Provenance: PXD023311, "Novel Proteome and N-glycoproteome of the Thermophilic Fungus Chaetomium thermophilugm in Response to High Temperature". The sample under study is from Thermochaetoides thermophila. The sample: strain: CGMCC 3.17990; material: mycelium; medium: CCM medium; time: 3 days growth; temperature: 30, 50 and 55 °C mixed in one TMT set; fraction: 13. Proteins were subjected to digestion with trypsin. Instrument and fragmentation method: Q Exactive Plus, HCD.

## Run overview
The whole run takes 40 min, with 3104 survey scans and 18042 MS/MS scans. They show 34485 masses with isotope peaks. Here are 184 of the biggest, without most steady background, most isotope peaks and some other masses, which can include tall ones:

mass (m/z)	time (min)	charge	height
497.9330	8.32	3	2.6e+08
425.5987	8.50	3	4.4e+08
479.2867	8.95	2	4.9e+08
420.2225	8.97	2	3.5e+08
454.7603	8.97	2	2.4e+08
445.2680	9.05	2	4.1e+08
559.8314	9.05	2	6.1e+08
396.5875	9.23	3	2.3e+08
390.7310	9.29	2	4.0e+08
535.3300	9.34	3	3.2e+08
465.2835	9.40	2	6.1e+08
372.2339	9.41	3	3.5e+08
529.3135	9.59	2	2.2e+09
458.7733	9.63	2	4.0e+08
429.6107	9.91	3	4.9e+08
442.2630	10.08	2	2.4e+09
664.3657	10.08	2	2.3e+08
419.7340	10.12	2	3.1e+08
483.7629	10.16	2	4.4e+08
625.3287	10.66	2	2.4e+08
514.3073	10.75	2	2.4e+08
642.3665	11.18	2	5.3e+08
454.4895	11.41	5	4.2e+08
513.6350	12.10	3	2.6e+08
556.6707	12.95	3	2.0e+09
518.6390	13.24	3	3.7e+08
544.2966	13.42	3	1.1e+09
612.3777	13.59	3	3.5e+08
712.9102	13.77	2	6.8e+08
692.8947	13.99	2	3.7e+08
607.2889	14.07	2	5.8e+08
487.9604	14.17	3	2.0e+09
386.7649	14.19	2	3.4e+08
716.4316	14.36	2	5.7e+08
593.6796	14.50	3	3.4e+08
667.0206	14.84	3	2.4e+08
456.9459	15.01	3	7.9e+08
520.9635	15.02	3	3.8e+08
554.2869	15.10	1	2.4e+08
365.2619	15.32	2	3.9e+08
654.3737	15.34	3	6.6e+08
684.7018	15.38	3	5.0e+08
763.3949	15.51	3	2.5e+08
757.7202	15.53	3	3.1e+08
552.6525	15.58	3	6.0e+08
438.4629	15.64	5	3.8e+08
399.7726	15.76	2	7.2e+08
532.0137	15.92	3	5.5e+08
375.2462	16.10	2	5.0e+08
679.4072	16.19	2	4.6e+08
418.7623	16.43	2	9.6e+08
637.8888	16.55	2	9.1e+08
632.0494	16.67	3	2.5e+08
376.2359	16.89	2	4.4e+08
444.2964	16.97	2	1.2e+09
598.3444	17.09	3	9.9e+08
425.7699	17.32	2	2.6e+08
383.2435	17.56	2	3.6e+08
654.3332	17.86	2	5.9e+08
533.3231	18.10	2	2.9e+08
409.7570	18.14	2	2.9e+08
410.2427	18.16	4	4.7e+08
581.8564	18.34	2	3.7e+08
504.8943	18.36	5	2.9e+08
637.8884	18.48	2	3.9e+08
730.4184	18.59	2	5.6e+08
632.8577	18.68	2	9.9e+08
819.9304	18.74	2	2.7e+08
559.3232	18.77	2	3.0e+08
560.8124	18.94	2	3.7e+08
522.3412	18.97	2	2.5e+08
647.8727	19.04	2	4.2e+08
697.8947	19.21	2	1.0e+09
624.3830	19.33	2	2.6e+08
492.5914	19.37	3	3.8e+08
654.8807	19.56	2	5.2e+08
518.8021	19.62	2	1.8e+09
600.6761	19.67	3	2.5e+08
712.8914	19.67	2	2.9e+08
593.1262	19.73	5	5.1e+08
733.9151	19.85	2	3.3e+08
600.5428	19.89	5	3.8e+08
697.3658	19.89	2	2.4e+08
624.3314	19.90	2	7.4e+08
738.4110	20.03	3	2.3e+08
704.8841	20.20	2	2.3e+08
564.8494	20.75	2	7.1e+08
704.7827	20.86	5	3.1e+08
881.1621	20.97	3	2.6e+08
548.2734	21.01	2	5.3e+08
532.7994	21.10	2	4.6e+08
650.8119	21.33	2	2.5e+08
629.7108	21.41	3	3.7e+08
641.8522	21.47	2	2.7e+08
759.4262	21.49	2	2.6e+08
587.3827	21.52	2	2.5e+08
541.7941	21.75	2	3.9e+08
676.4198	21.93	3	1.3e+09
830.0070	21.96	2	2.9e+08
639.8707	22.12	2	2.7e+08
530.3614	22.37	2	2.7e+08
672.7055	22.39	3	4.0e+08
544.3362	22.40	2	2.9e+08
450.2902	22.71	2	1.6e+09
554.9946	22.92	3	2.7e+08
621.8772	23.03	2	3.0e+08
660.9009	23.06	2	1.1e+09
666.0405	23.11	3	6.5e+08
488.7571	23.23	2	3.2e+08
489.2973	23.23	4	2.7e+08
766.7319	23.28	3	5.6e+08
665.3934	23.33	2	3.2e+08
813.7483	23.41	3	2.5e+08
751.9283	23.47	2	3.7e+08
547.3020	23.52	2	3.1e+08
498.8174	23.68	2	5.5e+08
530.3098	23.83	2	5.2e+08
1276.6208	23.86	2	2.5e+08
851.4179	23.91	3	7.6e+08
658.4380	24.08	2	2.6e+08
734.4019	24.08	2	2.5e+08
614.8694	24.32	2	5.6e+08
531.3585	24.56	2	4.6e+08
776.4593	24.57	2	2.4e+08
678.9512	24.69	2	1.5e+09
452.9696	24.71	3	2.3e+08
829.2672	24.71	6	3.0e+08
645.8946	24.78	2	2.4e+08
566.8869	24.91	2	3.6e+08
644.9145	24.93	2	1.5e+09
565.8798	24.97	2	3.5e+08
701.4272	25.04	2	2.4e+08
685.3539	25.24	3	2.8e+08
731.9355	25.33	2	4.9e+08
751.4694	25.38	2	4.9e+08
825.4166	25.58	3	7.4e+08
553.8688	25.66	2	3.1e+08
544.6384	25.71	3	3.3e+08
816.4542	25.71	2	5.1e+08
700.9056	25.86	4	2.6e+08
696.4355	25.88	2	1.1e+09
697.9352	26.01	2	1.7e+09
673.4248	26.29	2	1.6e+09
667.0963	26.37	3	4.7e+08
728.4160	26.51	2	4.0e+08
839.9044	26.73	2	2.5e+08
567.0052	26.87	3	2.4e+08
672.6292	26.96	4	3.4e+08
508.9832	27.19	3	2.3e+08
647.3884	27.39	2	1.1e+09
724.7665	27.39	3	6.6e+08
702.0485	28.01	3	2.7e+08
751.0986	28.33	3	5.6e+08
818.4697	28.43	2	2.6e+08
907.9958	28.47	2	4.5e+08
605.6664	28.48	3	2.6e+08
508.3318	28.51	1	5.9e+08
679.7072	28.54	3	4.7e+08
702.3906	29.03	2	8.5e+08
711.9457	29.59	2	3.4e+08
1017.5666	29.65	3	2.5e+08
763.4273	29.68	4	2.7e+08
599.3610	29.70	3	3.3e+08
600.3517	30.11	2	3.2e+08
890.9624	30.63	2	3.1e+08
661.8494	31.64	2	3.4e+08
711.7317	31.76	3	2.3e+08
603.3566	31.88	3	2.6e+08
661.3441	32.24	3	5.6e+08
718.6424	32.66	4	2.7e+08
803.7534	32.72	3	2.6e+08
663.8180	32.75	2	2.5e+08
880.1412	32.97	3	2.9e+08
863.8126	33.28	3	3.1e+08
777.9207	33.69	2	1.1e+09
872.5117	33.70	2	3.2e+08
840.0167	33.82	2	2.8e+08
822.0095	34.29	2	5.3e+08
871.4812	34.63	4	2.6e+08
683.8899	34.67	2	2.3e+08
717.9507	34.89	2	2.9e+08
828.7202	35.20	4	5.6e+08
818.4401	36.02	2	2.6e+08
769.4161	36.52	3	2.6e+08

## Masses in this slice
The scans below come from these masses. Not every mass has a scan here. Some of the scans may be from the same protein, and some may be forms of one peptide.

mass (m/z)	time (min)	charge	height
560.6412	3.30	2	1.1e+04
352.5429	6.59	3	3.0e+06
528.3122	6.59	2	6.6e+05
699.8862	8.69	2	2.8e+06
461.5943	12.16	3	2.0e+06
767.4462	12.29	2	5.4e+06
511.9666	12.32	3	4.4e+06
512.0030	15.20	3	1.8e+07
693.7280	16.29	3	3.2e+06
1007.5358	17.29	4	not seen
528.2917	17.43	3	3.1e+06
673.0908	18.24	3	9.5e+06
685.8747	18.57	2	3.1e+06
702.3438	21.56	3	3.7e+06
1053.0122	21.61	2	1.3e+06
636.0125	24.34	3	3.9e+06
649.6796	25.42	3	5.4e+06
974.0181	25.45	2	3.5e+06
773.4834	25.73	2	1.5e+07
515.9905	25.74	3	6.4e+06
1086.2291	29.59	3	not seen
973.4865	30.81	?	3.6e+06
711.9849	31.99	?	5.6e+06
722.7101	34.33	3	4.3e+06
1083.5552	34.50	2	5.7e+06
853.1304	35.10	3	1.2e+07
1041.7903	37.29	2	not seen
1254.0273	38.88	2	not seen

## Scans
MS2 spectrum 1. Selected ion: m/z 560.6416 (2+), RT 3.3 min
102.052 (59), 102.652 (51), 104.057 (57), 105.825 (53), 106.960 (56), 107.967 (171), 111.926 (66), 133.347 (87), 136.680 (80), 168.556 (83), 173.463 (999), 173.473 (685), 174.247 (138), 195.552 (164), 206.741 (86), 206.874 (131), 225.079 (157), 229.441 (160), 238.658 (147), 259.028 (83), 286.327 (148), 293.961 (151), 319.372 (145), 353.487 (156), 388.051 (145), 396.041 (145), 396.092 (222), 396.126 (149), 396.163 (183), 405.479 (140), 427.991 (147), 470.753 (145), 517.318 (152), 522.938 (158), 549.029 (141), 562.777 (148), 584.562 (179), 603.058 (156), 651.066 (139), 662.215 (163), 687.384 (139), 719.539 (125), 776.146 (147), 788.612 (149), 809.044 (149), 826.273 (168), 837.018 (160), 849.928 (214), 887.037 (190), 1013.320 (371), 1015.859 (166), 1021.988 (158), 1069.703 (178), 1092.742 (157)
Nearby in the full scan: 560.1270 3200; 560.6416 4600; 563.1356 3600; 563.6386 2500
Proposed sequence: none found

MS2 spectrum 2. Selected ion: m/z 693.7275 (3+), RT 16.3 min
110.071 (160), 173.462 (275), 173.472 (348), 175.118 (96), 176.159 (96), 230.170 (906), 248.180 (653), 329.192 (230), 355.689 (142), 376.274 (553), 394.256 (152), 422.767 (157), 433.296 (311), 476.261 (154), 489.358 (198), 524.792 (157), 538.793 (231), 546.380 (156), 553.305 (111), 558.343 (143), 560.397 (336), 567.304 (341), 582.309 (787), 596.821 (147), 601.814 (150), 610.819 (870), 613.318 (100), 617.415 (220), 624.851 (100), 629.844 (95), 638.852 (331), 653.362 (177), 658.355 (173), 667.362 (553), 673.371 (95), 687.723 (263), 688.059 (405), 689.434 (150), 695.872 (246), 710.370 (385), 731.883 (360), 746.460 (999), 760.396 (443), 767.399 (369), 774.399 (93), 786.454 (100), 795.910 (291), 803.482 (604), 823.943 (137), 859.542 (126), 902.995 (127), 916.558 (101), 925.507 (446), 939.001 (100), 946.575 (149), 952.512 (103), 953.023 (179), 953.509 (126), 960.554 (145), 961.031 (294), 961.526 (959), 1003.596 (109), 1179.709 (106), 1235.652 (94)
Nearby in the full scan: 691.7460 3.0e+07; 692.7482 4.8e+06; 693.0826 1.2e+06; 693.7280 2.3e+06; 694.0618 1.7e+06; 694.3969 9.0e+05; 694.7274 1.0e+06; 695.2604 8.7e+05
Proposed sequence: [TMT6plex]-K[TMT6plex]AE[Carbamidomethyl]C[Carbamidomethyl]ESIGEAIK[TMT6plex] [weak]; alternatively [TMT6plex]-K[TMT6plex]AEC[Carbamidomethyl]E[Carbamidomethyl]SIGEAIK[TMT6plex] [very weak]; alternatively [TMT6plex]-K[TMT6plex]AEC[Carbamidomethyl]ESIGE[Carbamidomethyl]AIK[TMT6plex] [very weak]
Localization is not certain.
Source protein: dihydroxy-acid dehydratase (CTHT_0068400, G0SH22, Chaetomium thermophilum), if the peptide is right
Identified fragments, taking the likeliest candidate:
ion	m/z
cleaved tag	230.170
y(1)	376.274
b(3)^2+	422.767
y(2)	489.358
y(3)	560.397
b(5)^2+	567.304
b(6)-H2O^2+	601.814
b(6)^2+	610.819
b(7)-H2O^2+	658.355
b(7)^2+	667.362
prec-H2O^3+	687.723
prec-H2O^3+ M+1	688.059
y(4)	689.434
b(8)^2+	695.872
y(5)	746.460
b(9)^2+	760.396
b(10)^2+	795.910
y(6)	859.542
y(7)	946.575
y(9)	1235.652

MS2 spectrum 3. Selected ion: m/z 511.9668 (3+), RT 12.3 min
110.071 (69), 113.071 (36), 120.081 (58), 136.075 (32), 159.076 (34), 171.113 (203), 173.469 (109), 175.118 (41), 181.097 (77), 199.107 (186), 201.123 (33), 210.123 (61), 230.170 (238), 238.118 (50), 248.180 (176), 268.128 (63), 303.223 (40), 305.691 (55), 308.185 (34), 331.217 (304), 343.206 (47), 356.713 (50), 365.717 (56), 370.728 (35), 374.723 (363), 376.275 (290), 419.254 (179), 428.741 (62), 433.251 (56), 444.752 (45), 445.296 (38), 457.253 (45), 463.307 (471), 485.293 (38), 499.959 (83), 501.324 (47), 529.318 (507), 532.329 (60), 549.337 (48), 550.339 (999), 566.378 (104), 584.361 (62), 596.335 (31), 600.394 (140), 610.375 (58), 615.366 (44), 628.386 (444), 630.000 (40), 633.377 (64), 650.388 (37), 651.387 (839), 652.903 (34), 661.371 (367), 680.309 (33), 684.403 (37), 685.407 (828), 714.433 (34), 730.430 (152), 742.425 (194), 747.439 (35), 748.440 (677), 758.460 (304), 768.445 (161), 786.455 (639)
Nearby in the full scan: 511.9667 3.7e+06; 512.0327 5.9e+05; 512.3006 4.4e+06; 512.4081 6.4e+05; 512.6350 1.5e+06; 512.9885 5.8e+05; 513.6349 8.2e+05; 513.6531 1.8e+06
Proposed sequence: [TMT6plex]-TPTVGTPTSSK[TMT6plex] [very strong]
Source protein: non-specific serine/threonine protein kinase (CTHT_0073340, G0SHT9, Chaetomium thermophilum)
Identified fragments:
ion	m/z
int GT	159.076
int PT-CO	171.113
int PT-H2O	181.097
int PT	199.107
int TV	201.123
cleaved tag	230.170
a(1)	303.223
b(1)	331.217
y(5)-H2O^2+	365.717
y(5)^2+	374.723
y(1)	376.275
y(7)-H2O^2+	444.752
y(2)-H2O	445.296
y(2)	463.307
a(3)	501.324
b(3)	529.318
y(3)-H2O	532.329
y(3)	550.339
a(4)	600.394
b(4)-H2O	610.375
b(4)	628.386
y(4)-H2O	633.377
y(4)	651.387
b(5)	685.407
y(5)-H2O	730.430
y(5)	748.440
a(6)	758.460
b(6)-H2O	768.445
b(6)	786.455

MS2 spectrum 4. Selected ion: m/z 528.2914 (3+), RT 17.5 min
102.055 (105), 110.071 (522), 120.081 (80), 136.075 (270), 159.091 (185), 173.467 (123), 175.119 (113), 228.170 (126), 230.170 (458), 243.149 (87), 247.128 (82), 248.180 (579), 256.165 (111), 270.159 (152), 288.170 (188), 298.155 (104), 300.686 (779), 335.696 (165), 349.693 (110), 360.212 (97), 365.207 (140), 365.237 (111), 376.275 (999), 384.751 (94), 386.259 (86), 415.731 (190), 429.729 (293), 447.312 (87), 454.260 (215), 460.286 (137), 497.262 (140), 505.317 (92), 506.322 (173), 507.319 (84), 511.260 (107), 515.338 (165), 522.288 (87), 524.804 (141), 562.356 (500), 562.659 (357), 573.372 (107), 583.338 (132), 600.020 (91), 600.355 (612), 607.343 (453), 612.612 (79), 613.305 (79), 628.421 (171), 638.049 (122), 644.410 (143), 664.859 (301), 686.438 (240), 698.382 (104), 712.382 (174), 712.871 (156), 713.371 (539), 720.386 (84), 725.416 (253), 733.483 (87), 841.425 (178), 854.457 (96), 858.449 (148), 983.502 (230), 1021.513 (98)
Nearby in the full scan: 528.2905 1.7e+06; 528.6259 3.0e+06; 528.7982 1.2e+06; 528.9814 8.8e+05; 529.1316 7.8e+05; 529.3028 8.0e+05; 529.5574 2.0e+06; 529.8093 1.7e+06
Proposed sequence: [TMT6plex]-RVDEEYWK[TMT6plex] [very strong]
Source protein: F-box domain-containing protein (CTHT_0019790, G0S361, Chaetomium thermophilum)
Identified fragments:
ion	m/z
imm. E	102.055
imm. Y	136.075
imm. W	159.091
cleaved tag	230.170
b(3)^2+	300.686
b(4)^2+	365.207
y(1)	376.275
b(5)^2+	429.729
b(6)^2+	511.260
prec-H2O^3+	522.288
y(2)	562.356
b(3)-NH3	583.338
b(4)-NH3	712.382
y(3)	725.416
b(5)-NH3	841.425
y(4)	854.457
b(5)	858.449
y(5)	983.502
b(6)	1021.513

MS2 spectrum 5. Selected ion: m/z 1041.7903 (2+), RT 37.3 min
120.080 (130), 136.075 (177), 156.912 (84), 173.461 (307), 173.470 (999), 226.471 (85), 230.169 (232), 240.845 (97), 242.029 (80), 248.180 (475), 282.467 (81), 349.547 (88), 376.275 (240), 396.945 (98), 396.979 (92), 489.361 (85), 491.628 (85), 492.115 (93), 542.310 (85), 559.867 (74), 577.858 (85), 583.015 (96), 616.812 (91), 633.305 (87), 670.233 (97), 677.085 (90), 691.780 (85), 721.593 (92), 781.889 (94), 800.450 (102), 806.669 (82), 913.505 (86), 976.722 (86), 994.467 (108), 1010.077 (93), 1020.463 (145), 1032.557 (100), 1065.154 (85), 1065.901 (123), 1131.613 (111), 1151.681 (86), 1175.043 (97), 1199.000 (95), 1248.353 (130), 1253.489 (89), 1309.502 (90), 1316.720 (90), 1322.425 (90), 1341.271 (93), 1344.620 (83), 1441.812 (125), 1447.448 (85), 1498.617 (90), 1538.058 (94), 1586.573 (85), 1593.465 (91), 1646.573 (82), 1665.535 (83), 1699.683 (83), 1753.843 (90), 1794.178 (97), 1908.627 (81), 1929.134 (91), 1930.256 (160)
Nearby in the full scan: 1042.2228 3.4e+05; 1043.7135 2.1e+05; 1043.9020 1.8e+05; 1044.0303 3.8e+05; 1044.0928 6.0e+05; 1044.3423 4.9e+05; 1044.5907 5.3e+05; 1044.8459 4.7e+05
Proposed sequence: no reliable match

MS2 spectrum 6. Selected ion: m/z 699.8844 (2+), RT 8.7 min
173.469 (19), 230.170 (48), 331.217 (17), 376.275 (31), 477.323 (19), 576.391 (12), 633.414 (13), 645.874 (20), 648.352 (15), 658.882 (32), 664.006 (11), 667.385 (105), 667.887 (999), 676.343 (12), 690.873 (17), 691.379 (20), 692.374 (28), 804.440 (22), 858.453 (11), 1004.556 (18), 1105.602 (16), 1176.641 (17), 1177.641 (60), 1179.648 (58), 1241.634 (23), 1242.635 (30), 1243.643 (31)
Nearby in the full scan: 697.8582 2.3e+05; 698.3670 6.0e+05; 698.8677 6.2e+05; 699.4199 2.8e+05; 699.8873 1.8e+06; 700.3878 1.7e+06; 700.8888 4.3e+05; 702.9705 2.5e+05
Proposed sequence: [TMT6plex]-TGSNSM[Oxidation]VTK[TMT6plex] [strong]
Source protein: SH3b domain-containing protein (CTHT_0064900, G0SG36, Chaetomium thermophilum)
Identified fragments:
ion	m/z
cleaved tag	230.170
b(1)	331.217
y(1)	376.275
y(2)	477.323
y(3)	576.391
a(5)	648.352
prec-CH4SO^2+	667.887
b(5)	676.343
prec-NH3^2+	691.379
b(7)-CH4SO	858.453
y(8)-CH4SO	1004.556

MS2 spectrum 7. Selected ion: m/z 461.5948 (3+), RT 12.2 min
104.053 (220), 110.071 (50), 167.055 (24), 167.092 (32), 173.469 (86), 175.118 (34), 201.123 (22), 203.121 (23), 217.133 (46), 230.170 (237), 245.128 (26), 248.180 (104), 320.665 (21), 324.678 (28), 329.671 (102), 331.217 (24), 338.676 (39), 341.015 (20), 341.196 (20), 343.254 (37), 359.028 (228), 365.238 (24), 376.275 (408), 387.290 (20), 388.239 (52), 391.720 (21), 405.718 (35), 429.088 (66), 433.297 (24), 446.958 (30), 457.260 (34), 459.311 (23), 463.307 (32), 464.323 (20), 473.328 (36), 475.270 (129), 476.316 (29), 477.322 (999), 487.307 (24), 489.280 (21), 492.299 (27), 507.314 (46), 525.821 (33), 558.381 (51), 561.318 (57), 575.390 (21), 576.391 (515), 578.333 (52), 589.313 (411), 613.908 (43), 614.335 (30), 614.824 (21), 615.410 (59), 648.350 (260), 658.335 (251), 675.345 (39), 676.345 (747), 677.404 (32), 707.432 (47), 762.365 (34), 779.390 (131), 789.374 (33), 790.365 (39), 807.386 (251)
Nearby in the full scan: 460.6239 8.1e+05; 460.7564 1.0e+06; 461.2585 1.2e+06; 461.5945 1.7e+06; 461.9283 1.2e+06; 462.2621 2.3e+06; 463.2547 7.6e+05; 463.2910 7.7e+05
Compared with scan 6, the neutral mass is about 15.99 Da lighter. The peaks in common include scan 6's b(1), b(5), y(1), y(2) and y(3).
Proposed sequence: [TMT6plex]-TGSNSMVTK[TMT6plex] [very strong]
Source protein: SH3b domain-containing protein (CTHT_0064900, G0SG36, Chaetomium thermophilum)
Identified fragments:
ion	m/z
imm. M	104.053
int VT	201.123
cleaved tag	230.170
b(1)	331.217
y(1)	376.275
b(2)	388.239
b(3)-H2O	457.260
y(2)-H2O	459.311
b(3)	475.270
y(2)	477.322
y(3)-H2O	558.381
a(4)	561.318
y(3)	576.391
b(4)	589.313
a(5)	648.350
b(5)-H2O	658.335
b(5)	676.345
y(4)	707.432
a(6)	779.390
b(6)-H2O	789.374
b(6)-NH3	790.365
b(6)	807.386

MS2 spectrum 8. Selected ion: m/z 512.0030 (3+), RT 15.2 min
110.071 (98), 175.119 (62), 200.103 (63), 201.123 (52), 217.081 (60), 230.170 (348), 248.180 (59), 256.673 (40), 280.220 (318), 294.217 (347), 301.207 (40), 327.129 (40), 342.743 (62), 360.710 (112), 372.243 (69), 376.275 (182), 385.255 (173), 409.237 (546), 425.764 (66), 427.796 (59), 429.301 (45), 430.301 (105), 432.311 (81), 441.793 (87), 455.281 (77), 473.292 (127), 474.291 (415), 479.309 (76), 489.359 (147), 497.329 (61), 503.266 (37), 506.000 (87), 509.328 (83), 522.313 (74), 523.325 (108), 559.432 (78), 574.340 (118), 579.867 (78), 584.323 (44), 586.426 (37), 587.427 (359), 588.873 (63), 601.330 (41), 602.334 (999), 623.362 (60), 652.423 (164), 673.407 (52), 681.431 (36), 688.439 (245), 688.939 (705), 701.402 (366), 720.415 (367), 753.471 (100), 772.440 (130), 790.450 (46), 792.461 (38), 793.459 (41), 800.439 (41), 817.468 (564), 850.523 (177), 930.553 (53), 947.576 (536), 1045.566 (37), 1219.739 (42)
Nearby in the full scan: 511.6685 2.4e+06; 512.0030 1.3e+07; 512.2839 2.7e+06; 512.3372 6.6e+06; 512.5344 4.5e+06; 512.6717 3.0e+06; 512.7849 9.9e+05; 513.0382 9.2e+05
Proposed sequence: [TMT6plex]-K[TMT6plex]PPTYLK[TMT6plex] [very strong]
Source protein: V-type proton ATPase subunit a (CTHT_0006730, G0RYH7, Chaetomium thermophilum)
Identified fragments:
ion	m/z
cleaved tag	230.170
b(1)^2+	294.217
b(2)^2+	342.743
y(1)	376.275
y(5)^2+	425.764
b(4)^2+	441.793
y(6)^2+	474.291
y(2)	489.359
prec-H2O^3+	506.000
b(5)^2+	523.325
a(1)	559.432
b(6)^2+	579.867
b(1)	587.427
y(3)	652.423
y(4)	753.471
y(5)	850.523
y(6)-NH3	930.553
y(6)	947.576
Another precursor seems to contribute: [TMT6plex]-AATEVAQTDLPPTHPIR/4 at m/z 512.28, with y(1) 175.119, b(2) 372.243, y(3) 385.255, b(3) 473.292, y(4) 522.313, b(4) 602.334, y(5) 623.362, b(5) 701.402, y(6) 720.415, b(6) 772.440, y(7) 817.468

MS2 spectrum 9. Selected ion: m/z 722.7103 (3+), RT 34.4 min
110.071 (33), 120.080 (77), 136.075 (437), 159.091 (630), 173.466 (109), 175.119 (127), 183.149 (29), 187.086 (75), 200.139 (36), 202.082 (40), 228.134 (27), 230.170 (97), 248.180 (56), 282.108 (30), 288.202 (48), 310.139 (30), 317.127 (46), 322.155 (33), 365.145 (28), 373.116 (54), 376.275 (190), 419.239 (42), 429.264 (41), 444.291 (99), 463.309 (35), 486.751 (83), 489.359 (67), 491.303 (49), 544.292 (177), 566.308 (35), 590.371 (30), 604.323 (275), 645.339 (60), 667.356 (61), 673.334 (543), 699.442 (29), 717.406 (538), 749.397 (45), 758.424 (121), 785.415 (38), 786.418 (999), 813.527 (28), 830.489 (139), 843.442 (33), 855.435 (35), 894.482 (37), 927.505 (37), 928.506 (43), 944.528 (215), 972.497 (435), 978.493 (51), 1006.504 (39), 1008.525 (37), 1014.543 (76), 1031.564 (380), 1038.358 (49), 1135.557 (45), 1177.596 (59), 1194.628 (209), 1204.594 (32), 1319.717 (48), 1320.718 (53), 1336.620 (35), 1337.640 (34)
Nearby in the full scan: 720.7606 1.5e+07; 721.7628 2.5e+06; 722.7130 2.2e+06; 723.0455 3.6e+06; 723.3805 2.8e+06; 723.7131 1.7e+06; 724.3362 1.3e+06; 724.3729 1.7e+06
Proposed sequence: [TMT6plex]-AQDELWYSNILC[Carbamidomethyl]GVIR [very strong]
Source protein: Trafficking protein particle complex subunit BET3 (CTHT_0047240, G0S9U8, Chaetomium thermophilum)
Identified fragments:
ion	m/z
imm. Y	136.075
imm. W	159.091
y(1)	175.119
int NI-CO	200.139
int SN	202.082
int NI	228.134
cleaved tag	230.170
y(2)	288.202
int C[Carbamidomethyl]GV	317.127
int YSN	365.145
b(2)	429.264
y(4)	444.291
b(3)	544.292
y(5)	604.323
a(4)	645.339
b(4)	673.334
y(6)	717.406
a(5)	758.424
b(5)	786.418
y(7)	830.489
y(8)-NH3	927.505
y(8)-NH3 M+1	928.506
y(8)	944.528
b(6)	972.497
y(9)-NH3	1014.543
y(9)	1031.564
b(7)	1135.557
y(10)-NH3	1177.596
y(10)	1194.628

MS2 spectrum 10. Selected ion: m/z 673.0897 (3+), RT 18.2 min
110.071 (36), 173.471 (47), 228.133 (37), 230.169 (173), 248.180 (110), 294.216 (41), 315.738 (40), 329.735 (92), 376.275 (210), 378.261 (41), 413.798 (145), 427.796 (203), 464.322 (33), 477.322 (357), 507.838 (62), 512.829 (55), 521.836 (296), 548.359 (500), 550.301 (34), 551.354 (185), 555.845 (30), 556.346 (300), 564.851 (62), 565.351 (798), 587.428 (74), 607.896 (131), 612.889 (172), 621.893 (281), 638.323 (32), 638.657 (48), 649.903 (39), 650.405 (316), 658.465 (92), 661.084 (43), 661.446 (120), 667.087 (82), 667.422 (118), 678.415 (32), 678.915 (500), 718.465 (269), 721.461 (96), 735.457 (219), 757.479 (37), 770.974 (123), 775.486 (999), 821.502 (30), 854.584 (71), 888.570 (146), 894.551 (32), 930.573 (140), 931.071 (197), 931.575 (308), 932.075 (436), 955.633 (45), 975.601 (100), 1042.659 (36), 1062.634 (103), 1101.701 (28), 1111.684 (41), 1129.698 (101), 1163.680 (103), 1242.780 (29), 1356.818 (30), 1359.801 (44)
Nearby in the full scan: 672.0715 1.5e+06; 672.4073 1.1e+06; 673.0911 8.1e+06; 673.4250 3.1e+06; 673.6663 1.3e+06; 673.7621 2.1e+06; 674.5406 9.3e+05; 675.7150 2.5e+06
Proposed sequence: [TMT6plex]-K[TMT6plex]APVTSSIGGLATK[TMT6plex] [very strong]
Source protein: non-specific serine/threonine protein kinase (CTHT_0073340, G0SHT9, Chaetomium thermophilum)
Identified fragments:
ion	m/z
int IGG	228.133
cleaved tag	230.169
b(1)^2+	294.216
b(2)^2+	329.735
y(1)	376.275
b(3)^2+	378.261
b(4)^2+	427.796
y(2)	477.322
b(6)-H2O^2+	512.829
b(6)^2+	521.836
y(3)	548.359
b(7)-H2O^2+	556.346
b(7)^2+	565.351
b(1)	587.428
b(8)-H2O^2+	612.889
b(8)^2+	621.893
b(9)^2+	650.405
b(2)	658.465
y(4)	661.446
prec-H2O^3+	667.087
prec-H2O^3+ M+1	667.422
b(10)^2+	678.915
y(5)	718.465
b(11)^2+	735.457
y(6)-H2O	757.479
b(12)^2+	770.974
y(6)	775.486
b(13)^2+	821.502
b(4)	854.584
y(7)	888.570
b(5)	955.633
y(8)	975.601
b(6)	1042.659
y(9)	1062.634
a(7)	1101.701
b(7)-H2O	1111.684
b(7)	1129.698
y(10)	1163.680
b(8)	1242.780
b(10)	1356.818
y(12)	1359.801

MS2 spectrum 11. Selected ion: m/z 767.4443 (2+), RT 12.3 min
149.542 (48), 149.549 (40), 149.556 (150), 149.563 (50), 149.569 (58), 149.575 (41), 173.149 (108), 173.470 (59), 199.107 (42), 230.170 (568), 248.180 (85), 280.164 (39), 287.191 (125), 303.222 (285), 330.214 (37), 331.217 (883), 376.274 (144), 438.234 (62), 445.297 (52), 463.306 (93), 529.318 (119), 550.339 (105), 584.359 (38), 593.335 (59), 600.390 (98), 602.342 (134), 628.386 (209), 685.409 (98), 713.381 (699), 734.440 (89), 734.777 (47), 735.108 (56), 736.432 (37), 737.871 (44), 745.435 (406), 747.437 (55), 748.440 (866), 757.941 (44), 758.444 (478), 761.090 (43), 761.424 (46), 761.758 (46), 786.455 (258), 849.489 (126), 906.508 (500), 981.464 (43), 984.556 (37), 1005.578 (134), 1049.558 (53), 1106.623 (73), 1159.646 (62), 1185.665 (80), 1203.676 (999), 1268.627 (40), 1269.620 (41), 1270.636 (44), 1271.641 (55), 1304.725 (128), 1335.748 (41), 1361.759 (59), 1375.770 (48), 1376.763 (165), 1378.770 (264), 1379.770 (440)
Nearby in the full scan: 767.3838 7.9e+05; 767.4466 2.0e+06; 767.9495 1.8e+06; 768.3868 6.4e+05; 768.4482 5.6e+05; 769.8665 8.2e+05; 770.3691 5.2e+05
Same neutral mass as scan 3, at another charge and at about the same time. Recurring here: that scan's b(3), b(4), b(5), b(6), y(1), y(2), y(3) and y(5).
Proposed sequence: [TMT6plex]-TPTVGTPTSSK[TMT6plex] [very strong]
Source protein: non-specific serine/threonine protein kinase (CTHT_0073340, G0SHT9, Chaetomium thermophilum)
Identified fragments:
ion	m/z
int PT	199.107
cleaved tag	230.170
a(1)	303.222
b(1)	331.217
y(1)	376.274
y(2)-H2O	445.297
y(2)	463.306
b(3)	529.318
y(3)	550.339
y(10)-H2O^2+	593.335
a(4)	600.390
y(10)^2+	602.342
b(4)	628.386
b(5)	685.409
y(5)	748.440
prec-H2O^2+	758.444
b(6)	786.455
y(6)	849.489
y(7)	906.508
b(8)	984.556
y(8)	1005.578
y(9)	1106.623
y(10)-H2O	1185.665
y(10)	1203.676

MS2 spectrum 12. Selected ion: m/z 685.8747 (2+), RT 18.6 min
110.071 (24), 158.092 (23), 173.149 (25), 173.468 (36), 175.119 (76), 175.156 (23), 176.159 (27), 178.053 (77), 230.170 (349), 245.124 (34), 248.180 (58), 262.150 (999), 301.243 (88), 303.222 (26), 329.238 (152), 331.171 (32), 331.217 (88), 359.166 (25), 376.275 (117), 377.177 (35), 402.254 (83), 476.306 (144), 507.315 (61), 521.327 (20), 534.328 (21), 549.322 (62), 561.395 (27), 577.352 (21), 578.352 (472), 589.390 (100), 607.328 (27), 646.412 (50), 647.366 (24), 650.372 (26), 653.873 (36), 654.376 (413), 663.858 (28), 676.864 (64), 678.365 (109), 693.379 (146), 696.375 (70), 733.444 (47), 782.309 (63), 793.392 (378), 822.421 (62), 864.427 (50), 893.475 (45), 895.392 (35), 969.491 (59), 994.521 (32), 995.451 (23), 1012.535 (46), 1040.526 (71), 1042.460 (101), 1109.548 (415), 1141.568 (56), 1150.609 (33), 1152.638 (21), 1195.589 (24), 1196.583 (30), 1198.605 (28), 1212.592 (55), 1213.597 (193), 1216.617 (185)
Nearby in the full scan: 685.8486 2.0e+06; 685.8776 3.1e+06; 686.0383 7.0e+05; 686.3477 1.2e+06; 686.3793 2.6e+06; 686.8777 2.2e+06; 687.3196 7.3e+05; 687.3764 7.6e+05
Proposed sequence: [TMT6plex]-TAFEN[Deamidated]AMK[TMT6plex] [very strong]
Source protein: dihydroxy-acid dehydratase (CTHT_0068400, G0SH22, Chaetomium thermophilum)
Identified fragments:
ion	m/z
cleaved tag	230.170
a(1)	303.222
b(1)	331.217
y(1)	376.275
b(2)	402.254
y(2)	507.315
a(3)	521.327
b(3)	549.322
y(3)	578.352
a(4)	650.372
prec-H2O^2+	676.864
b(4)	678.365
y(4)	693.379
b(5)	793.392
y(5)	822.421
b(6)	864.427
y(6)	969.491
y(7)	1040.526

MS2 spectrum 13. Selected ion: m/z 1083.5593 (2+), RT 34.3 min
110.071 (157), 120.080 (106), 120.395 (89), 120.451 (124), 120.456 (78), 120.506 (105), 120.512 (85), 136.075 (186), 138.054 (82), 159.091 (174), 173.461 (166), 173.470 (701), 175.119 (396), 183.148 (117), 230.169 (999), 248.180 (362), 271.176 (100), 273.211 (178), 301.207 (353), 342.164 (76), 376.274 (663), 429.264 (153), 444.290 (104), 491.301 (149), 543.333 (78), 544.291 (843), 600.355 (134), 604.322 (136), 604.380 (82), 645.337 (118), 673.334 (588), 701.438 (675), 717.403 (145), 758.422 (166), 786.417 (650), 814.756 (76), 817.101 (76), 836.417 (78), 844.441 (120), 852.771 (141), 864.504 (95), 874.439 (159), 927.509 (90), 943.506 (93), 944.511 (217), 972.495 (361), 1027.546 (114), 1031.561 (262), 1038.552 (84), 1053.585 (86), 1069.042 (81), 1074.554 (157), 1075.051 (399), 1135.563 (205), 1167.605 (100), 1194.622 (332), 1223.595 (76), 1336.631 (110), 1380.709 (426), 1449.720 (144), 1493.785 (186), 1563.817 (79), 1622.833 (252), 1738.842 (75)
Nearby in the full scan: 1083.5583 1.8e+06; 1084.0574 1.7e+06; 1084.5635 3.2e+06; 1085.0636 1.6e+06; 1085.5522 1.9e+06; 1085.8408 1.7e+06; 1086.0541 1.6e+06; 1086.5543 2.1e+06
Same neutral mass as scan 9, in a different charge state and at about the same time. Shared peaks include scan 9's b(6), b(7), y(1), y(4), y(5), y(6), y(9) and y(10).
Proposed sequence: [TMT6plex]-AQDELWYSNILC[Carbamidomethyl]GVIR [very strong]
Source protein: Trafficking protein particle complex subunit BET3 (CTHT_0047240, G0S9U8, Chaetomium thermophilum)
Identified fragments:
ion	m/z
imm. Y	136.075
imm. W	159.091
y(1)	175.119
cleaved tag	230.169
y(2)-NH3	271.176
a(1)	273.211
b(1)	301.207
b(2)	429.264
y(4)	444.290
b(3)	544.291
y(5)	604.322
a(4)	645.337
b(4)	673.334
y(6)	717.403
a(5)	758.422
b(5)	786.417
y(8)-NH3	927.509
b(6)	972.495
y(9)	1031.561
prec-H2O^2+	1074.554
prec-NH3^2+	1075.051
b(7)	1135.563
y(10)	1194.622
b(9)	1336.631
y(11)	1380.709
b(10)	1449.720
y(12)	1493.785
y(13)	1622.833

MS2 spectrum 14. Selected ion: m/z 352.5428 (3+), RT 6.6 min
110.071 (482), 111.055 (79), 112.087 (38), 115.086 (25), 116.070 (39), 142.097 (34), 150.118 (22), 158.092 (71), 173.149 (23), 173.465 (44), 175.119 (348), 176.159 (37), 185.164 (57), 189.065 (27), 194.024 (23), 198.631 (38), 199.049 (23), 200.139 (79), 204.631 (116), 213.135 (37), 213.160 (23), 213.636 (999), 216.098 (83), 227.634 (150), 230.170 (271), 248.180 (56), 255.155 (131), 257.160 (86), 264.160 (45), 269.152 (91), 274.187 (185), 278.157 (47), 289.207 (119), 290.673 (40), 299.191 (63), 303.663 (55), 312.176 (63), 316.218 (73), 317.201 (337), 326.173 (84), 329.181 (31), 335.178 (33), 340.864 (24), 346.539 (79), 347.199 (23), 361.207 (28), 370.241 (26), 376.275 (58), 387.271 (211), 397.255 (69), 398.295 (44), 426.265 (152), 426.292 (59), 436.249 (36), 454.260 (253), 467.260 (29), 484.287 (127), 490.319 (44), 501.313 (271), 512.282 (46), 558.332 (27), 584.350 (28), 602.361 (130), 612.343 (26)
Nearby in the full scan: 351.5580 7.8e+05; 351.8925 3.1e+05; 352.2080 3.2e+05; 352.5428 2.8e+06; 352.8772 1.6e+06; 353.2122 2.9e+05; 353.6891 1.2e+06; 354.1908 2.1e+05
Proposed sequence: [TMT6plex]-SHTNLVR [very strong]
Source protein: F-box domain-containing protein (CTHT_0019790, G0S361, Chaetomium thermophilum)
Identified fragments:
ion	m/z
imm. H	110.071
imm. R-NH3	112.087
y(1)-NH3	158.092
y(1)	175.119
int LV-CO	185.164
int LV	213.160
int TN	216.098
b(2)^2+	227.634
cleaved tag	230.170
y(2)-NH3	257.160
b(3)-H2O^2+	269.152
y(2)	274.187
b(3)^2+	278.157
a(1)	289.207
b(1)	317.201
b(4)-H2O^2+	326.173
int TNL	329.181
b(4)^2+	335.178
prec-H2O^3+	346.539
y(6)-H2O^2+	361.207
y(3)-NH3	370.241
y(3)	387.271
a(2)	426.265
b(2)-H2O	436.249
b(2)	454.260
y(4)-NH3	484.287
y(4)	501.313
y(5)-H2O	584.350
y(5)	602.361

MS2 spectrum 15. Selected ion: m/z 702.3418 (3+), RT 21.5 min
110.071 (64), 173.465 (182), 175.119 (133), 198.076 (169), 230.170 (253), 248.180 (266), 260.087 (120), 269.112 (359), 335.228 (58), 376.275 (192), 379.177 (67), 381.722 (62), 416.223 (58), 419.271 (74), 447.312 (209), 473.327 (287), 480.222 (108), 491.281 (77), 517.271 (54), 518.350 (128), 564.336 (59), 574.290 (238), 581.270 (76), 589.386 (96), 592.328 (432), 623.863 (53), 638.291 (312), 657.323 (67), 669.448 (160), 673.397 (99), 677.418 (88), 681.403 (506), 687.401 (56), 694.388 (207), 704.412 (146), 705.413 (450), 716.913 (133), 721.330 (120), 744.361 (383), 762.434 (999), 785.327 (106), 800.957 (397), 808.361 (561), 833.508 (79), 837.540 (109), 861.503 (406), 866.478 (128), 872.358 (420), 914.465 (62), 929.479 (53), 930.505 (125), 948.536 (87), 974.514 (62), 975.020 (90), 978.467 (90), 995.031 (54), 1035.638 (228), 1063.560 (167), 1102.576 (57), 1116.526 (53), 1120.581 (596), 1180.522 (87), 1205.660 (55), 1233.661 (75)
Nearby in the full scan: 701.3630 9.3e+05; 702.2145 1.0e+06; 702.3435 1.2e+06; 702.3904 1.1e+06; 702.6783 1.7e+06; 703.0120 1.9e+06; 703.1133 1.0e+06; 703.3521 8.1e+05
Proposed sequence: [TMT6plex]-FNTIGVSDGISM[Oxidation]GTTGM[Oxidation]R [very strong]
Source protein: dihydroxy-acid dehydratase (CTHT_0068400, G0SH22, Chaetomium thermophilum)
Identified fragments:
ion	m/z
y(1)	175.119
cleaved tag	230.170
int SDG	260.087
y(3)	379.177
y(4)-CH4SO	416.223
y(4)	480.222
b(2)	491.281
y(5)-CH4SO	517.271
a(3)	564.336
y(6)-CH4SO	574.290
y(5)	581.270
b(3)	592.328
y(6)	638.291
a(4)	677.418
b(4)-H2O	687.401
b(4)	705.413
y(7)-CH4SO	721.330
b(5)	762.434
y(7)	785.327
y(8)-CH4SO	808.361
a(6)	833.508
b(6)	861.503
y(8)	872.358
b(7)	948.536
y(10)-CH4SO	978.467
b(8)	1063.560
b(9)-H2O	1102.576
b(9)	1120.581
y(12)-CH4SO	1180.522
b(10)	1233.661

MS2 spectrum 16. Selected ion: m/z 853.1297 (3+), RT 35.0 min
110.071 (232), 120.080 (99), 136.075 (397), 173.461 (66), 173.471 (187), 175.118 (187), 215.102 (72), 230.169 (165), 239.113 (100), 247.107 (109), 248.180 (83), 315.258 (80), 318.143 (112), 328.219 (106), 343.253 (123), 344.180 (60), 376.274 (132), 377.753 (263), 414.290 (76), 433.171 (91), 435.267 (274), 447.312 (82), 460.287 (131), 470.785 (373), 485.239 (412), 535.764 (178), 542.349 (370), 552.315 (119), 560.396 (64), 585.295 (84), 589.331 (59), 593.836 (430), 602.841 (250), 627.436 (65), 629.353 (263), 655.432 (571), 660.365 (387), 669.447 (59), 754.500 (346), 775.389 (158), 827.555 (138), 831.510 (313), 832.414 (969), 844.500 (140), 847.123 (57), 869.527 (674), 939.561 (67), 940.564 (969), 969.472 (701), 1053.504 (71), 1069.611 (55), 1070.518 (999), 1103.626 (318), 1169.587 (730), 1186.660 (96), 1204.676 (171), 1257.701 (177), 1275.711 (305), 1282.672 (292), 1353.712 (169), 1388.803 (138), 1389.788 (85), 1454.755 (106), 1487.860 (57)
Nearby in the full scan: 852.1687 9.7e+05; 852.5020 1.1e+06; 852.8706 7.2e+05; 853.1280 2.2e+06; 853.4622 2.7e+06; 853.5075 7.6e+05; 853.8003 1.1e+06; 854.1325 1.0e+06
Proposed sequence: [TMT6plex]-IAQIVDAYTAIVTHGDAETALR [very strong]
Source protein: SPX domain-containing protein (CTHT_0004940, G0RY04, Chaetomium thermophilum)
Identified fragments:
ion	m/z
imm. H	110.071
imm. Y	136.075
y(1)	175.118
int VD	215.102
cleaved tag	230.169
int TH	239.113
a(1)	315.258
b(1)	343.253
b(2)	414.290
y(4)	460.287
y(9)^2+	485.239
y(10)^2+	535.764
b(3)	542.349
y(11)^2+	585.295
y(5)	589.331
a(4)	627.436
b(4)	655.432
y(6)	660.365
b(5)	754.500
y(7)	775.389
y(8)	832.414
prec-H2O^3+	847.123
b(6)	869.527
b(7)	940.564
y(9)	969.472
y(10)	1070.518
b(8)	1103.626
y(11)	1169.587
b(9)-H2O	1186.660
b(9)	1204.676
b(10)-H2O	1257.701
b(10)	1275.711
y(12)	1282.672
y(13)	1353.712
b(11)	1388.803
y(14)	1454.755
b(12)	1487.860

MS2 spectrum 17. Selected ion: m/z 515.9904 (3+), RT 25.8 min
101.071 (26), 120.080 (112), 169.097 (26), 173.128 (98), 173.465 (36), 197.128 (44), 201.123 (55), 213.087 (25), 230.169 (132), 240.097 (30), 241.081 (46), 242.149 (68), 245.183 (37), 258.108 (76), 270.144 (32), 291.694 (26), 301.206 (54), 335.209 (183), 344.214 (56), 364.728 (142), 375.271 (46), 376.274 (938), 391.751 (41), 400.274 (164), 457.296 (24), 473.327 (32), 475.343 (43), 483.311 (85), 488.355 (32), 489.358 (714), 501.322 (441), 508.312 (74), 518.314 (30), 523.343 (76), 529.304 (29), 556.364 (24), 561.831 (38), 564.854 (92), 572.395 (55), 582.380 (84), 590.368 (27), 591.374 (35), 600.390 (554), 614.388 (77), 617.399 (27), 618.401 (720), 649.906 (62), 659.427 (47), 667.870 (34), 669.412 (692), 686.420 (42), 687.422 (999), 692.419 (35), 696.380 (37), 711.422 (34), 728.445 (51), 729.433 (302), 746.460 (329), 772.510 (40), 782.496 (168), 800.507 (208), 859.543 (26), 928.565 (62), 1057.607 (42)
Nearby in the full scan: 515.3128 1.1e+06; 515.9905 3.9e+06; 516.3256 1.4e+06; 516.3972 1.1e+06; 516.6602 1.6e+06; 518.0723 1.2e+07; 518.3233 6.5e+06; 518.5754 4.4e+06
Proposed sequence: [TMT6plex]-AVTVSLQELK[TMT6plex] [very strong]
Source protein: Clavaminate synthase-like protein (CTHT_0054980, G0SBW0, Chaetomium thermophilum)
Identified fragments:
ion	m/z
imm. Q	101.071
int VT-CO	173.128
int VT	201.123
cleaved tag	230.169
int QE-H2O	240.097
int LQ	242.149
y(2)^2+	245.183
int QE	258.108
b(1)	301.206
y(4)-H2O^2+	364.728
y(1)	376.274
b(2)	400.274
a(3)	473.327
b(3)-H2O	483.311
y(2)	489.358
b(3)	501.322
a(4)	572.395
b(4)-H2O	582.380
b(4)	600.390
y(3)	618.401
a(5)	659.427
b(5)-H2O	669.412
b(5)	687.422
y(4)-H2O	728.445
y(4)-NH3	729.433
y(4)	746.460
a(6)	772.510
b(6)-H2O	782.496
b(6)	800.507
y(5)	859.543
b(7)	928.565
b(8)	1057.607

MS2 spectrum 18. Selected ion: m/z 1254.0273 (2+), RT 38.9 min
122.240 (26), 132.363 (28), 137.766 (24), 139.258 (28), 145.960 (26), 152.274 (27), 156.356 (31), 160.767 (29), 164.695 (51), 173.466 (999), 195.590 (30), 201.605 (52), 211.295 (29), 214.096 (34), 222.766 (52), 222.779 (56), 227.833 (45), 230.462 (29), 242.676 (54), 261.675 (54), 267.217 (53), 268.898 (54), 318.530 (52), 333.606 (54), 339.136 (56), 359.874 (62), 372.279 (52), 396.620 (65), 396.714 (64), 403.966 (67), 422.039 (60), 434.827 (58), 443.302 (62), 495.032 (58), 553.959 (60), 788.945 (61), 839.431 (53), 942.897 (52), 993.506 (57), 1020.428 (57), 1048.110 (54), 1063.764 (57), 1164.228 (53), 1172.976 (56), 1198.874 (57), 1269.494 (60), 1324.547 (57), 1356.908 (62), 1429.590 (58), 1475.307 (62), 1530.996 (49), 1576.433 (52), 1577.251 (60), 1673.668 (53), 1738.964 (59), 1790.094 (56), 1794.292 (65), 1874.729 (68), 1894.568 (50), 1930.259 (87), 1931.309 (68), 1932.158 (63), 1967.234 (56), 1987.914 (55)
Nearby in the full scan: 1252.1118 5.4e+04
Proposed sequence: unidentified

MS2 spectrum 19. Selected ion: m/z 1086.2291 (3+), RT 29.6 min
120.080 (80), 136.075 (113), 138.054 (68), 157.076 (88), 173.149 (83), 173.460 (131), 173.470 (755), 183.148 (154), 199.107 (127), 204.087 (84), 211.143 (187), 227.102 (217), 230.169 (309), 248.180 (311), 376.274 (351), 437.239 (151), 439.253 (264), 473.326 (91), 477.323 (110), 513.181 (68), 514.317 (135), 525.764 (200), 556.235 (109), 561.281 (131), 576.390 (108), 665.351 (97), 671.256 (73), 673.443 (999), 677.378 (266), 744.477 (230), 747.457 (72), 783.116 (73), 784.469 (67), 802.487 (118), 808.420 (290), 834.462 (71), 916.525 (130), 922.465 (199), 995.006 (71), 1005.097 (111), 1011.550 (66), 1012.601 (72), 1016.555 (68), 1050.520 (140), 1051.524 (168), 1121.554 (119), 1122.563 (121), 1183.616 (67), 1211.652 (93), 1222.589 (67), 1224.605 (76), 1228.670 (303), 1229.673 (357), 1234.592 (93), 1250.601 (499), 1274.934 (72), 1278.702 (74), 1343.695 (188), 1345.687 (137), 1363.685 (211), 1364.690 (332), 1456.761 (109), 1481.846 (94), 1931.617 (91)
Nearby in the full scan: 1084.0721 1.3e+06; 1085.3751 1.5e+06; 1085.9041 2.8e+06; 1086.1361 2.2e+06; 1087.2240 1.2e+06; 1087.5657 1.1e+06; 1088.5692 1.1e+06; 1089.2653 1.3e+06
Proposed sequence: [TMT6plex]-GNLYMNQAEIPEPLIDPTNNEPVTK[TMT6plex] isolated at M+1 [weak]; alternatively [TMT6plex]-GNLYMNQAEIPEPLIDPTN[Deamidated]NEPVTK[TMT6plex] [weak]
The extra dalton could be deamidation or an isotope peak.
Source protein: V-type proton ATPase subunit a (CTHT_0006730, G0RYH7, Chaetomium thermophilum)
Identified fragments, taking the likeliest candidate:
ion	m/z
imm. Y	136.075
int IP-CO	183.148
int PT	199.107
int IP	211.143
int PE	227.102
cleaved tag	230.169
y(1)	376.274
int IPEP	437.239
int PLID	439.253
y(2)	477.323
b(3)	514.317
int PTNNE	556.235
y(3)	576.390
int PEPLID	665.351
y(4)	673.443
b(4)	677.378
y(5)-H2O	784.469
y(5)	802.487
b(5)	808.420
y(6)	916.525
b(6)	922.465
b(7)	1050.520
b(7) M+1	1051.524
b(8)	1121.554
b(8) M+1	1122.563
y(9)-NH3	1211.652
y(9)	1228.670
y(9) M+1	1229.673
b(9)	1250.601
y(10)	1343.695
b(10)	1363.685
b(10) M+1	1364.690

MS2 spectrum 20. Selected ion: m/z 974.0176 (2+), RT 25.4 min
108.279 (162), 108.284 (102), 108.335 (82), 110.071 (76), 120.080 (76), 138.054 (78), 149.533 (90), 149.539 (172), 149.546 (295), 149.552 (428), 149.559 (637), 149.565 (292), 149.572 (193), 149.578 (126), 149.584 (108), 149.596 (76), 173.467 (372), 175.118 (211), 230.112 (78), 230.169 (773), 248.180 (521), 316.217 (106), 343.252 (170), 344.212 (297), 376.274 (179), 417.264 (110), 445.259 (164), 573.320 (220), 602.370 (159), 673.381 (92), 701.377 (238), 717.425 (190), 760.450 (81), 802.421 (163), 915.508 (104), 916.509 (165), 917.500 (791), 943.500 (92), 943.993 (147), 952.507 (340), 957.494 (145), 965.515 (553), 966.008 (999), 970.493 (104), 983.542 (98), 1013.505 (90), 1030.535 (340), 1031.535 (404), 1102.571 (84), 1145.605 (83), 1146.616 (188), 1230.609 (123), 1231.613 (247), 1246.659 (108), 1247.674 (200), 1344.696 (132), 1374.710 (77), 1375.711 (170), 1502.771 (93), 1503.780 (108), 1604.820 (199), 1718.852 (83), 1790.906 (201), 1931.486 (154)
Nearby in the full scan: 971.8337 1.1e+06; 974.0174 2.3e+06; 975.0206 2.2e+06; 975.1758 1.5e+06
Proposed sequence: [TMT6plex]-NTQQTLDAELTQISR [very strong]
Source protein: V-type proton ATPase subunit a (CTHT_0006730, G0RYH7, Chaetomium thermophilum)
Identified fragments:
ion	m/z
y(1)	175.118
cleaved tag	230.169
a(1)	316.217
b(1)	344.212
a(2)	417.264
b(2)	445.259
b(3)	573.320
a(4)	673.381
b(4)	701.377
y(6)	717.425
b(5)	802.421
b(6)	915.508
y(8)	917.500
prec-NH3^2+	965.515
b(7)-NH3	1013.505
b(7)	1030.535
b(7) M+1	1031.535
y(10)	1145.605
b(9)	1230.609
y(11)	1246.659
y(12)	1374.710
y(13)	1502.771
y(13) M+1	1503.780

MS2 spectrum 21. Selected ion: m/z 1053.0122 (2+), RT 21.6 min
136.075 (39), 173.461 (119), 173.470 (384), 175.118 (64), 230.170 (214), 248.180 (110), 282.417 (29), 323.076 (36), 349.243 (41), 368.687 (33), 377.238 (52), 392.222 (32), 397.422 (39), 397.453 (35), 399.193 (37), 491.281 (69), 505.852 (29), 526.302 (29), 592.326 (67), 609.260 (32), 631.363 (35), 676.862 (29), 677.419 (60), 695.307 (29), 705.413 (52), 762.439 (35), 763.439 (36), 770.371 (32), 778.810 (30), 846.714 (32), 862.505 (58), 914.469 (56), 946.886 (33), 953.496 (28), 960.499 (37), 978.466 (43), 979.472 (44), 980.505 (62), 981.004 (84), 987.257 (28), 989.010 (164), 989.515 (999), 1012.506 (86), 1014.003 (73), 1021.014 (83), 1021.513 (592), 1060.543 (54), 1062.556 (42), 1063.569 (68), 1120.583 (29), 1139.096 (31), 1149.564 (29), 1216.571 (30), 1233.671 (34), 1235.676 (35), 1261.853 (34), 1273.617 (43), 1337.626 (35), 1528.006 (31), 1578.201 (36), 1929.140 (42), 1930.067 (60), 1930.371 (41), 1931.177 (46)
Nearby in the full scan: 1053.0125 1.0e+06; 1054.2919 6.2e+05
The same neutral mass as scan 15, at another charge and at about the same time. Shared peaks include scan 15's b(2), b(3), b(4), b(5), b(8), b(9), b(10) and y(1).
Proposed sequence: [TMT6plex]-FNTIGVSDGISM[Oxidation]GTTGM[Oxidation]R [strong]
Source protein: dihydroxy-acid dehydratase (CTHT_0068400, G0SH22, Chaetomium thermophilum)
Identified fragments:
ion	m/z
y(1)	175.118
cleaved tag	230.170
a(1)	349.243
b(1)	377.238
b(2)	491.281
b(3)	592.326
a(4)	677.419
b(4)	705.413
b(5)	762.439
y(10)-CH4SO	978.466
y(10)-CH4SO M+1	979.472
prec-CH4SO^2+	1021.014
b(8)	1063.569
b(9)	1120.583
b(10)	1233.671

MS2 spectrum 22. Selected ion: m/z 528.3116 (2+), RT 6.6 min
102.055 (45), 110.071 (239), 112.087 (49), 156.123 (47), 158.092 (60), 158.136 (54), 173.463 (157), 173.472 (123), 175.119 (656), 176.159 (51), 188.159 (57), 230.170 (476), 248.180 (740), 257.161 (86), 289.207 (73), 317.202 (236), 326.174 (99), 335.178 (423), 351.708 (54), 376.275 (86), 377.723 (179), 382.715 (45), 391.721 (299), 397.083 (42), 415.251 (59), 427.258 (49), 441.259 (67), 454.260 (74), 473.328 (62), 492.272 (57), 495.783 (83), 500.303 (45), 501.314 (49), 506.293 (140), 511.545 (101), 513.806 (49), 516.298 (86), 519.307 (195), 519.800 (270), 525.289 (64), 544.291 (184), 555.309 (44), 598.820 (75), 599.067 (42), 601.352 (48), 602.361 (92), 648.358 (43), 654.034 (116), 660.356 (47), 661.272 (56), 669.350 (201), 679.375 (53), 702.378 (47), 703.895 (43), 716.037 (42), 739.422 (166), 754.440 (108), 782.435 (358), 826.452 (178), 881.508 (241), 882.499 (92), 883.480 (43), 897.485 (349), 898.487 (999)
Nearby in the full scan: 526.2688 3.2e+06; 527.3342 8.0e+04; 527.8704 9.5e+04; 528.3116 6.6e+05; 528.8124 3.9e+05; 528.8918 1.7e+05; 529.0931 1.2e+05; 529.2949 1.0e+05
The same neutral mass as scan 14, at another charge and at about the same time. Shared peaks include that scan's b(1), b(2), b(4)^2+, y(1), y(4) and y(5).
Proposed sequence: [TMT6plex]-SHTNLVR [very strong]
Source protein: F-box domain-containing protein (CTHT_0019790, G0S361, Chaetomium thermophilum)
Identified fragments:
ion	m/z
imm. H	110.071
imm. R-NH3	112.087
y(1)-NH3	158.092
y(1)	175.119
cleaved tag	230.170
y(2)-NH3	257.161
a(1)	289.207
b(1)	317.202
b(4)-H2O^2+	326.174
b(4)^2+	335.178
b(5)-H2O^2+	382.715
b(5)^2+	391.721
b(6)^2+	441.259
b(2)	454.260
y(4)	501.314
prec-H2O^2+	519.307
prec-NH3^2+	519.800
b(3)	555.309
y(5)	602.361
b(4)	669.350
y(6)	739.422
a(5)	754.440
b(5)	782.435
b(6)	881.508

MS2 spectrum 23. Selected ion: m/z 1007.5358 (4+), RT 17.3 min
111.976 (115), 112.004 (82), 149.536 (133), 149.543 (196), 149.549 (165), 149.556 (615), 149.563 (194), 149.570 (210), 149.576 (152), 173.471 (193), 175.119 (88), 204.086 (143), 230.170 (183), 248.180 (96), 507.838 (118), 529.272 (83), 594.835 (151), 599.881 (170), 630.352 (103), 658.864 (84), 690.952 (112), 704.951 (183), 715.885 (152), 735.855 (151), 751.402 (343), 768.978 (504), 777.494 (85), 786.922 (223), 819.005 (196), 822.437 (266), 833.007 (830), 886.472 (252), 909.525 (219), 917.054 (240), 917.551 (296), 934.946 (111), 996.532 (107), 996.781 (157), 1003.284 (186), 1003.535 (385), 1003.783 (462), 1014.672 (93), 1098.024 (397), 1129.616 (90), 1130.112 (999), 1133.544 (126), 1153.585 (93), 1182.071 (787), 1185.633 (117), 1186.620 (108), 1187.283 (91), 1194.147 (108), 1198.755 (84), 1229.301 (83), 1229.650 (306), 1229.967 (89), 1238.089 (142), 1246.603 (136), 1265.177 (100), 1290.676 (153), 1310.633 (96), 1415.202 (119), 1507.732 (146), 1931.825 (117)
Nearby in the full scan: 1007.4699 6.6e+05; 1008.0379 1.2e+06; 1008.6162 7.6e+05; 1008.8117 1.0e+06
Proposed sequence: [TMT6plex]-LQVSK[TMT6plex]PSPLQQPAPQTPTAEQRPQTMAEQPER [strong]
Source protein: Helicase-like protein (CTHT_0029490, G0S861, Chaetomium thermophilum)
Identified fragments:
ion	m/z
y(1)	175.119
cleaved tag	230.170
b(5)^2+	507.838
y(4)	529.272
b(7)^2+	599.881
b(9)^2+	704.951
y(12)^2+	735.855
b(10)^2+	768.978
b(11)^2+	833.007
b(13)^2+	917.054
b(13)^2+ M+1	917.551
y(16)^2+	934.946
prec-NH3^4+	1003.284
prec-NH3^4+ M+1	1003.535
prec-NH3^4+ M+2	1003.783
b(5)	1014.672
y(19)^2+	1098.024
y(20)^2+	1133.544
y(21)^2+	1182.071
b(7)	1198.755
y(25)^2+	1415.202

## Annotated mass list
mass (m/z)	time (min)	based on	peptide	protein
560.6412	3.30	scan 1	no label	-
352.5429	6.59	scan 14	[TMT6plex]-SHTNLVR	F-box domain-containing protein (G0S361)
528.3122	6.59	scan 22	[TMT6plex]-SHTNLVR	F-box domain-containing protein (G0S361)
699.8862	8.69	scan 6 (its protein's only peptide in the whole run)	[TMT6plex]-TGSNSM[Oxidation]VTK[TMT6plex]	SH3b domain-containing protein (G0SG36) (rests on one peptide)
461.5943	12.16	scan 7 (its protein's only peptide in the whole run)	[TMT6plex]-TGSNSMVTK[TMT6plex]	SH3b domain-containing protein (G0SG36) (rests on one peptide)
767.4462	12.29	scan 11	[TMT6plex]-TPTVGTPTSSK[TMT6plex]	non-specific serine/threonine protein kinase (G0SHT9)
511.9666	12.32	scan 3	[TMT6plex]-TPTVGTPTSSK[TMT6plex]	non-specific serine/threonine protein kinase (G0SHT9)
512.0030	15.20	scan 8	[TMT6plex]-K[TMT6plex]PPTYLK[TMT6plex]	V-type proton ATPase subunit a (G0RYH7)
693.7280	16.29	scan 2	[TMT6plex]-K[TMT6plex]AE[Carbamidomethyl]C[Carbamidomethyl]ESIGEAIK[TMT6plex] (uncertain)	dihydroxy-acid dehydratase (G0SH22), if the peptide is right
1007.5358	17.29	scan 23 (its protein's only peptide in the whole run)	[TMT6plex]-LQVSK[TMT6plex]PSPLQQPAPQTPTAEQRPQTMAEQPER	Helicase-like protein (G0S861) (rests on one peptide)
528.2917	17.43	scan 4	[TMT6plex]-RVDEEYWK[TMT6plex]	F-box domain-containing protein (G0S361)
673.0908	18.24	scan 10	[TMT6plex]-K[TMT6plex]APVTSSIGGLATK[TMT6plex]	non-specific serine/threonine protein kinase (G0SHT9)
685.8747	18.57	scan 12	[TMT6plex]-TAFEN[Deamidated]AMK[TMT6plex]	dihydroxy-acid dehydratase (G0SH22)
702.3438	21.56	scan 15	[TMT6plex]-FNTIGVSDGISM[Oxidation]GTTGM[Oxidation]R	dihydroxy-acid dehydratase (G0SH22)
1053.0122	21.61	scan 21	[TMT6plex]-FNTIGVSDGISM[Oxidation]GTTGM[Oxidation]R	dihydroxy-acid dehydratase (G0SH22)
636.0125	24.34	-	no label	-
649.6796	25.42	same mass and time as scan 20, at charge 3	[TMT6plex]-NTQQTLDAELTQISR	V-type proton ATPase subunit a (G0RYH7)
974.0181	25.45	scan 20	[TMT6plex]-NTQQTLDAELTQISR	V-type proton ATPase subunit a (G0RYH7)
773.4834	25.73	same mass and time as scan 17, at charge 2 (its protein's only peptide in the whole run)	[TMT6plex]-AVTVSLQELK[TMT6plex]	Clavaminate synthase-like protein (G0SBW0) (rests on one peptide)
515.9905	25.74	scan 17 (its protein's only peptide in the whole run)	[TMT6plex]-AVTVSLQELK[TMT6plex]	Clavaminate synthase-like protein (G0SBW0) (rests on one peptide)
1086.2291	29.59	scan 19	[TMT6plex]-GNLYMNQAEIPEPLIDPTNNEPVTK[TMT6plex] isolated at M+1 (uncertain)	V-type proton ATPase subunit a (G0RYH7)
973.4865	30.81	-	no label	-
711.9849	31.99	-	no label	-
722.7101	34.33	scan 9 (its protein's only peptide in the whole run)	[TMT6plex]-AQDELWYSNILC[Carbamidomethyl]GVIR	Trafficking protein particle complex subunit BET3 (G0S9U8) (rests on one peptide)
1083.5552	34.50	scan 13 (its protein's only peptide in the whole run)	[TMT6plex]-AQDELWYSNILC[Carbamidomethyl]GVIR	Trafficking protein particle complex subunit BET3 (G0S9U8) (rests on one peptide)
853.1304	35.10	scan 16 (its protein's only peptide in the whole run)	[TMT6plex]-IAQIVDAYTAIVTHGDAETALR	SPX domain-containing protein (G0RY04) (rests on one peptide)
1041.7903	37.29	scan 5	no label	-
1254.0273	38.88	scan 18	no label	-

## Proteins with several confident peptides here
- Scans 3, 10 and 11: 2 peptides of non-specific serine/threonine protein kinase (CTHT_0073340, G0SHT9, Chaetomium thermophilum). These scans cover residues 518-531 and 1008-1018 of its 1063 residues.
- Scans 4, 14 and 22: 2 peptides of F-box domain-containing protein (CTHT_0019790, G0S361, Chaetomium thermophilum). These scans cover residues 578-584 and 606-613 of its 1033 residues.
- Scans 8, 19 and 20: 3 peptides of V-type proton ATPase subunit a (CTHT_0006730, G0RYH7, Chaetomium thermophilum). These scans cover residues 217-241, 298-312 and 384-390 of its 878 residues.
- Scans 12, 15 and 21: 2 peptides of dihydroxy-acid dehydratase (CTHT_0068400, G0SH22, Chaetomium thermophilum). These scans cover residues 114-131 and 296-303 of its 605 residues. Scan 2 may belong here too.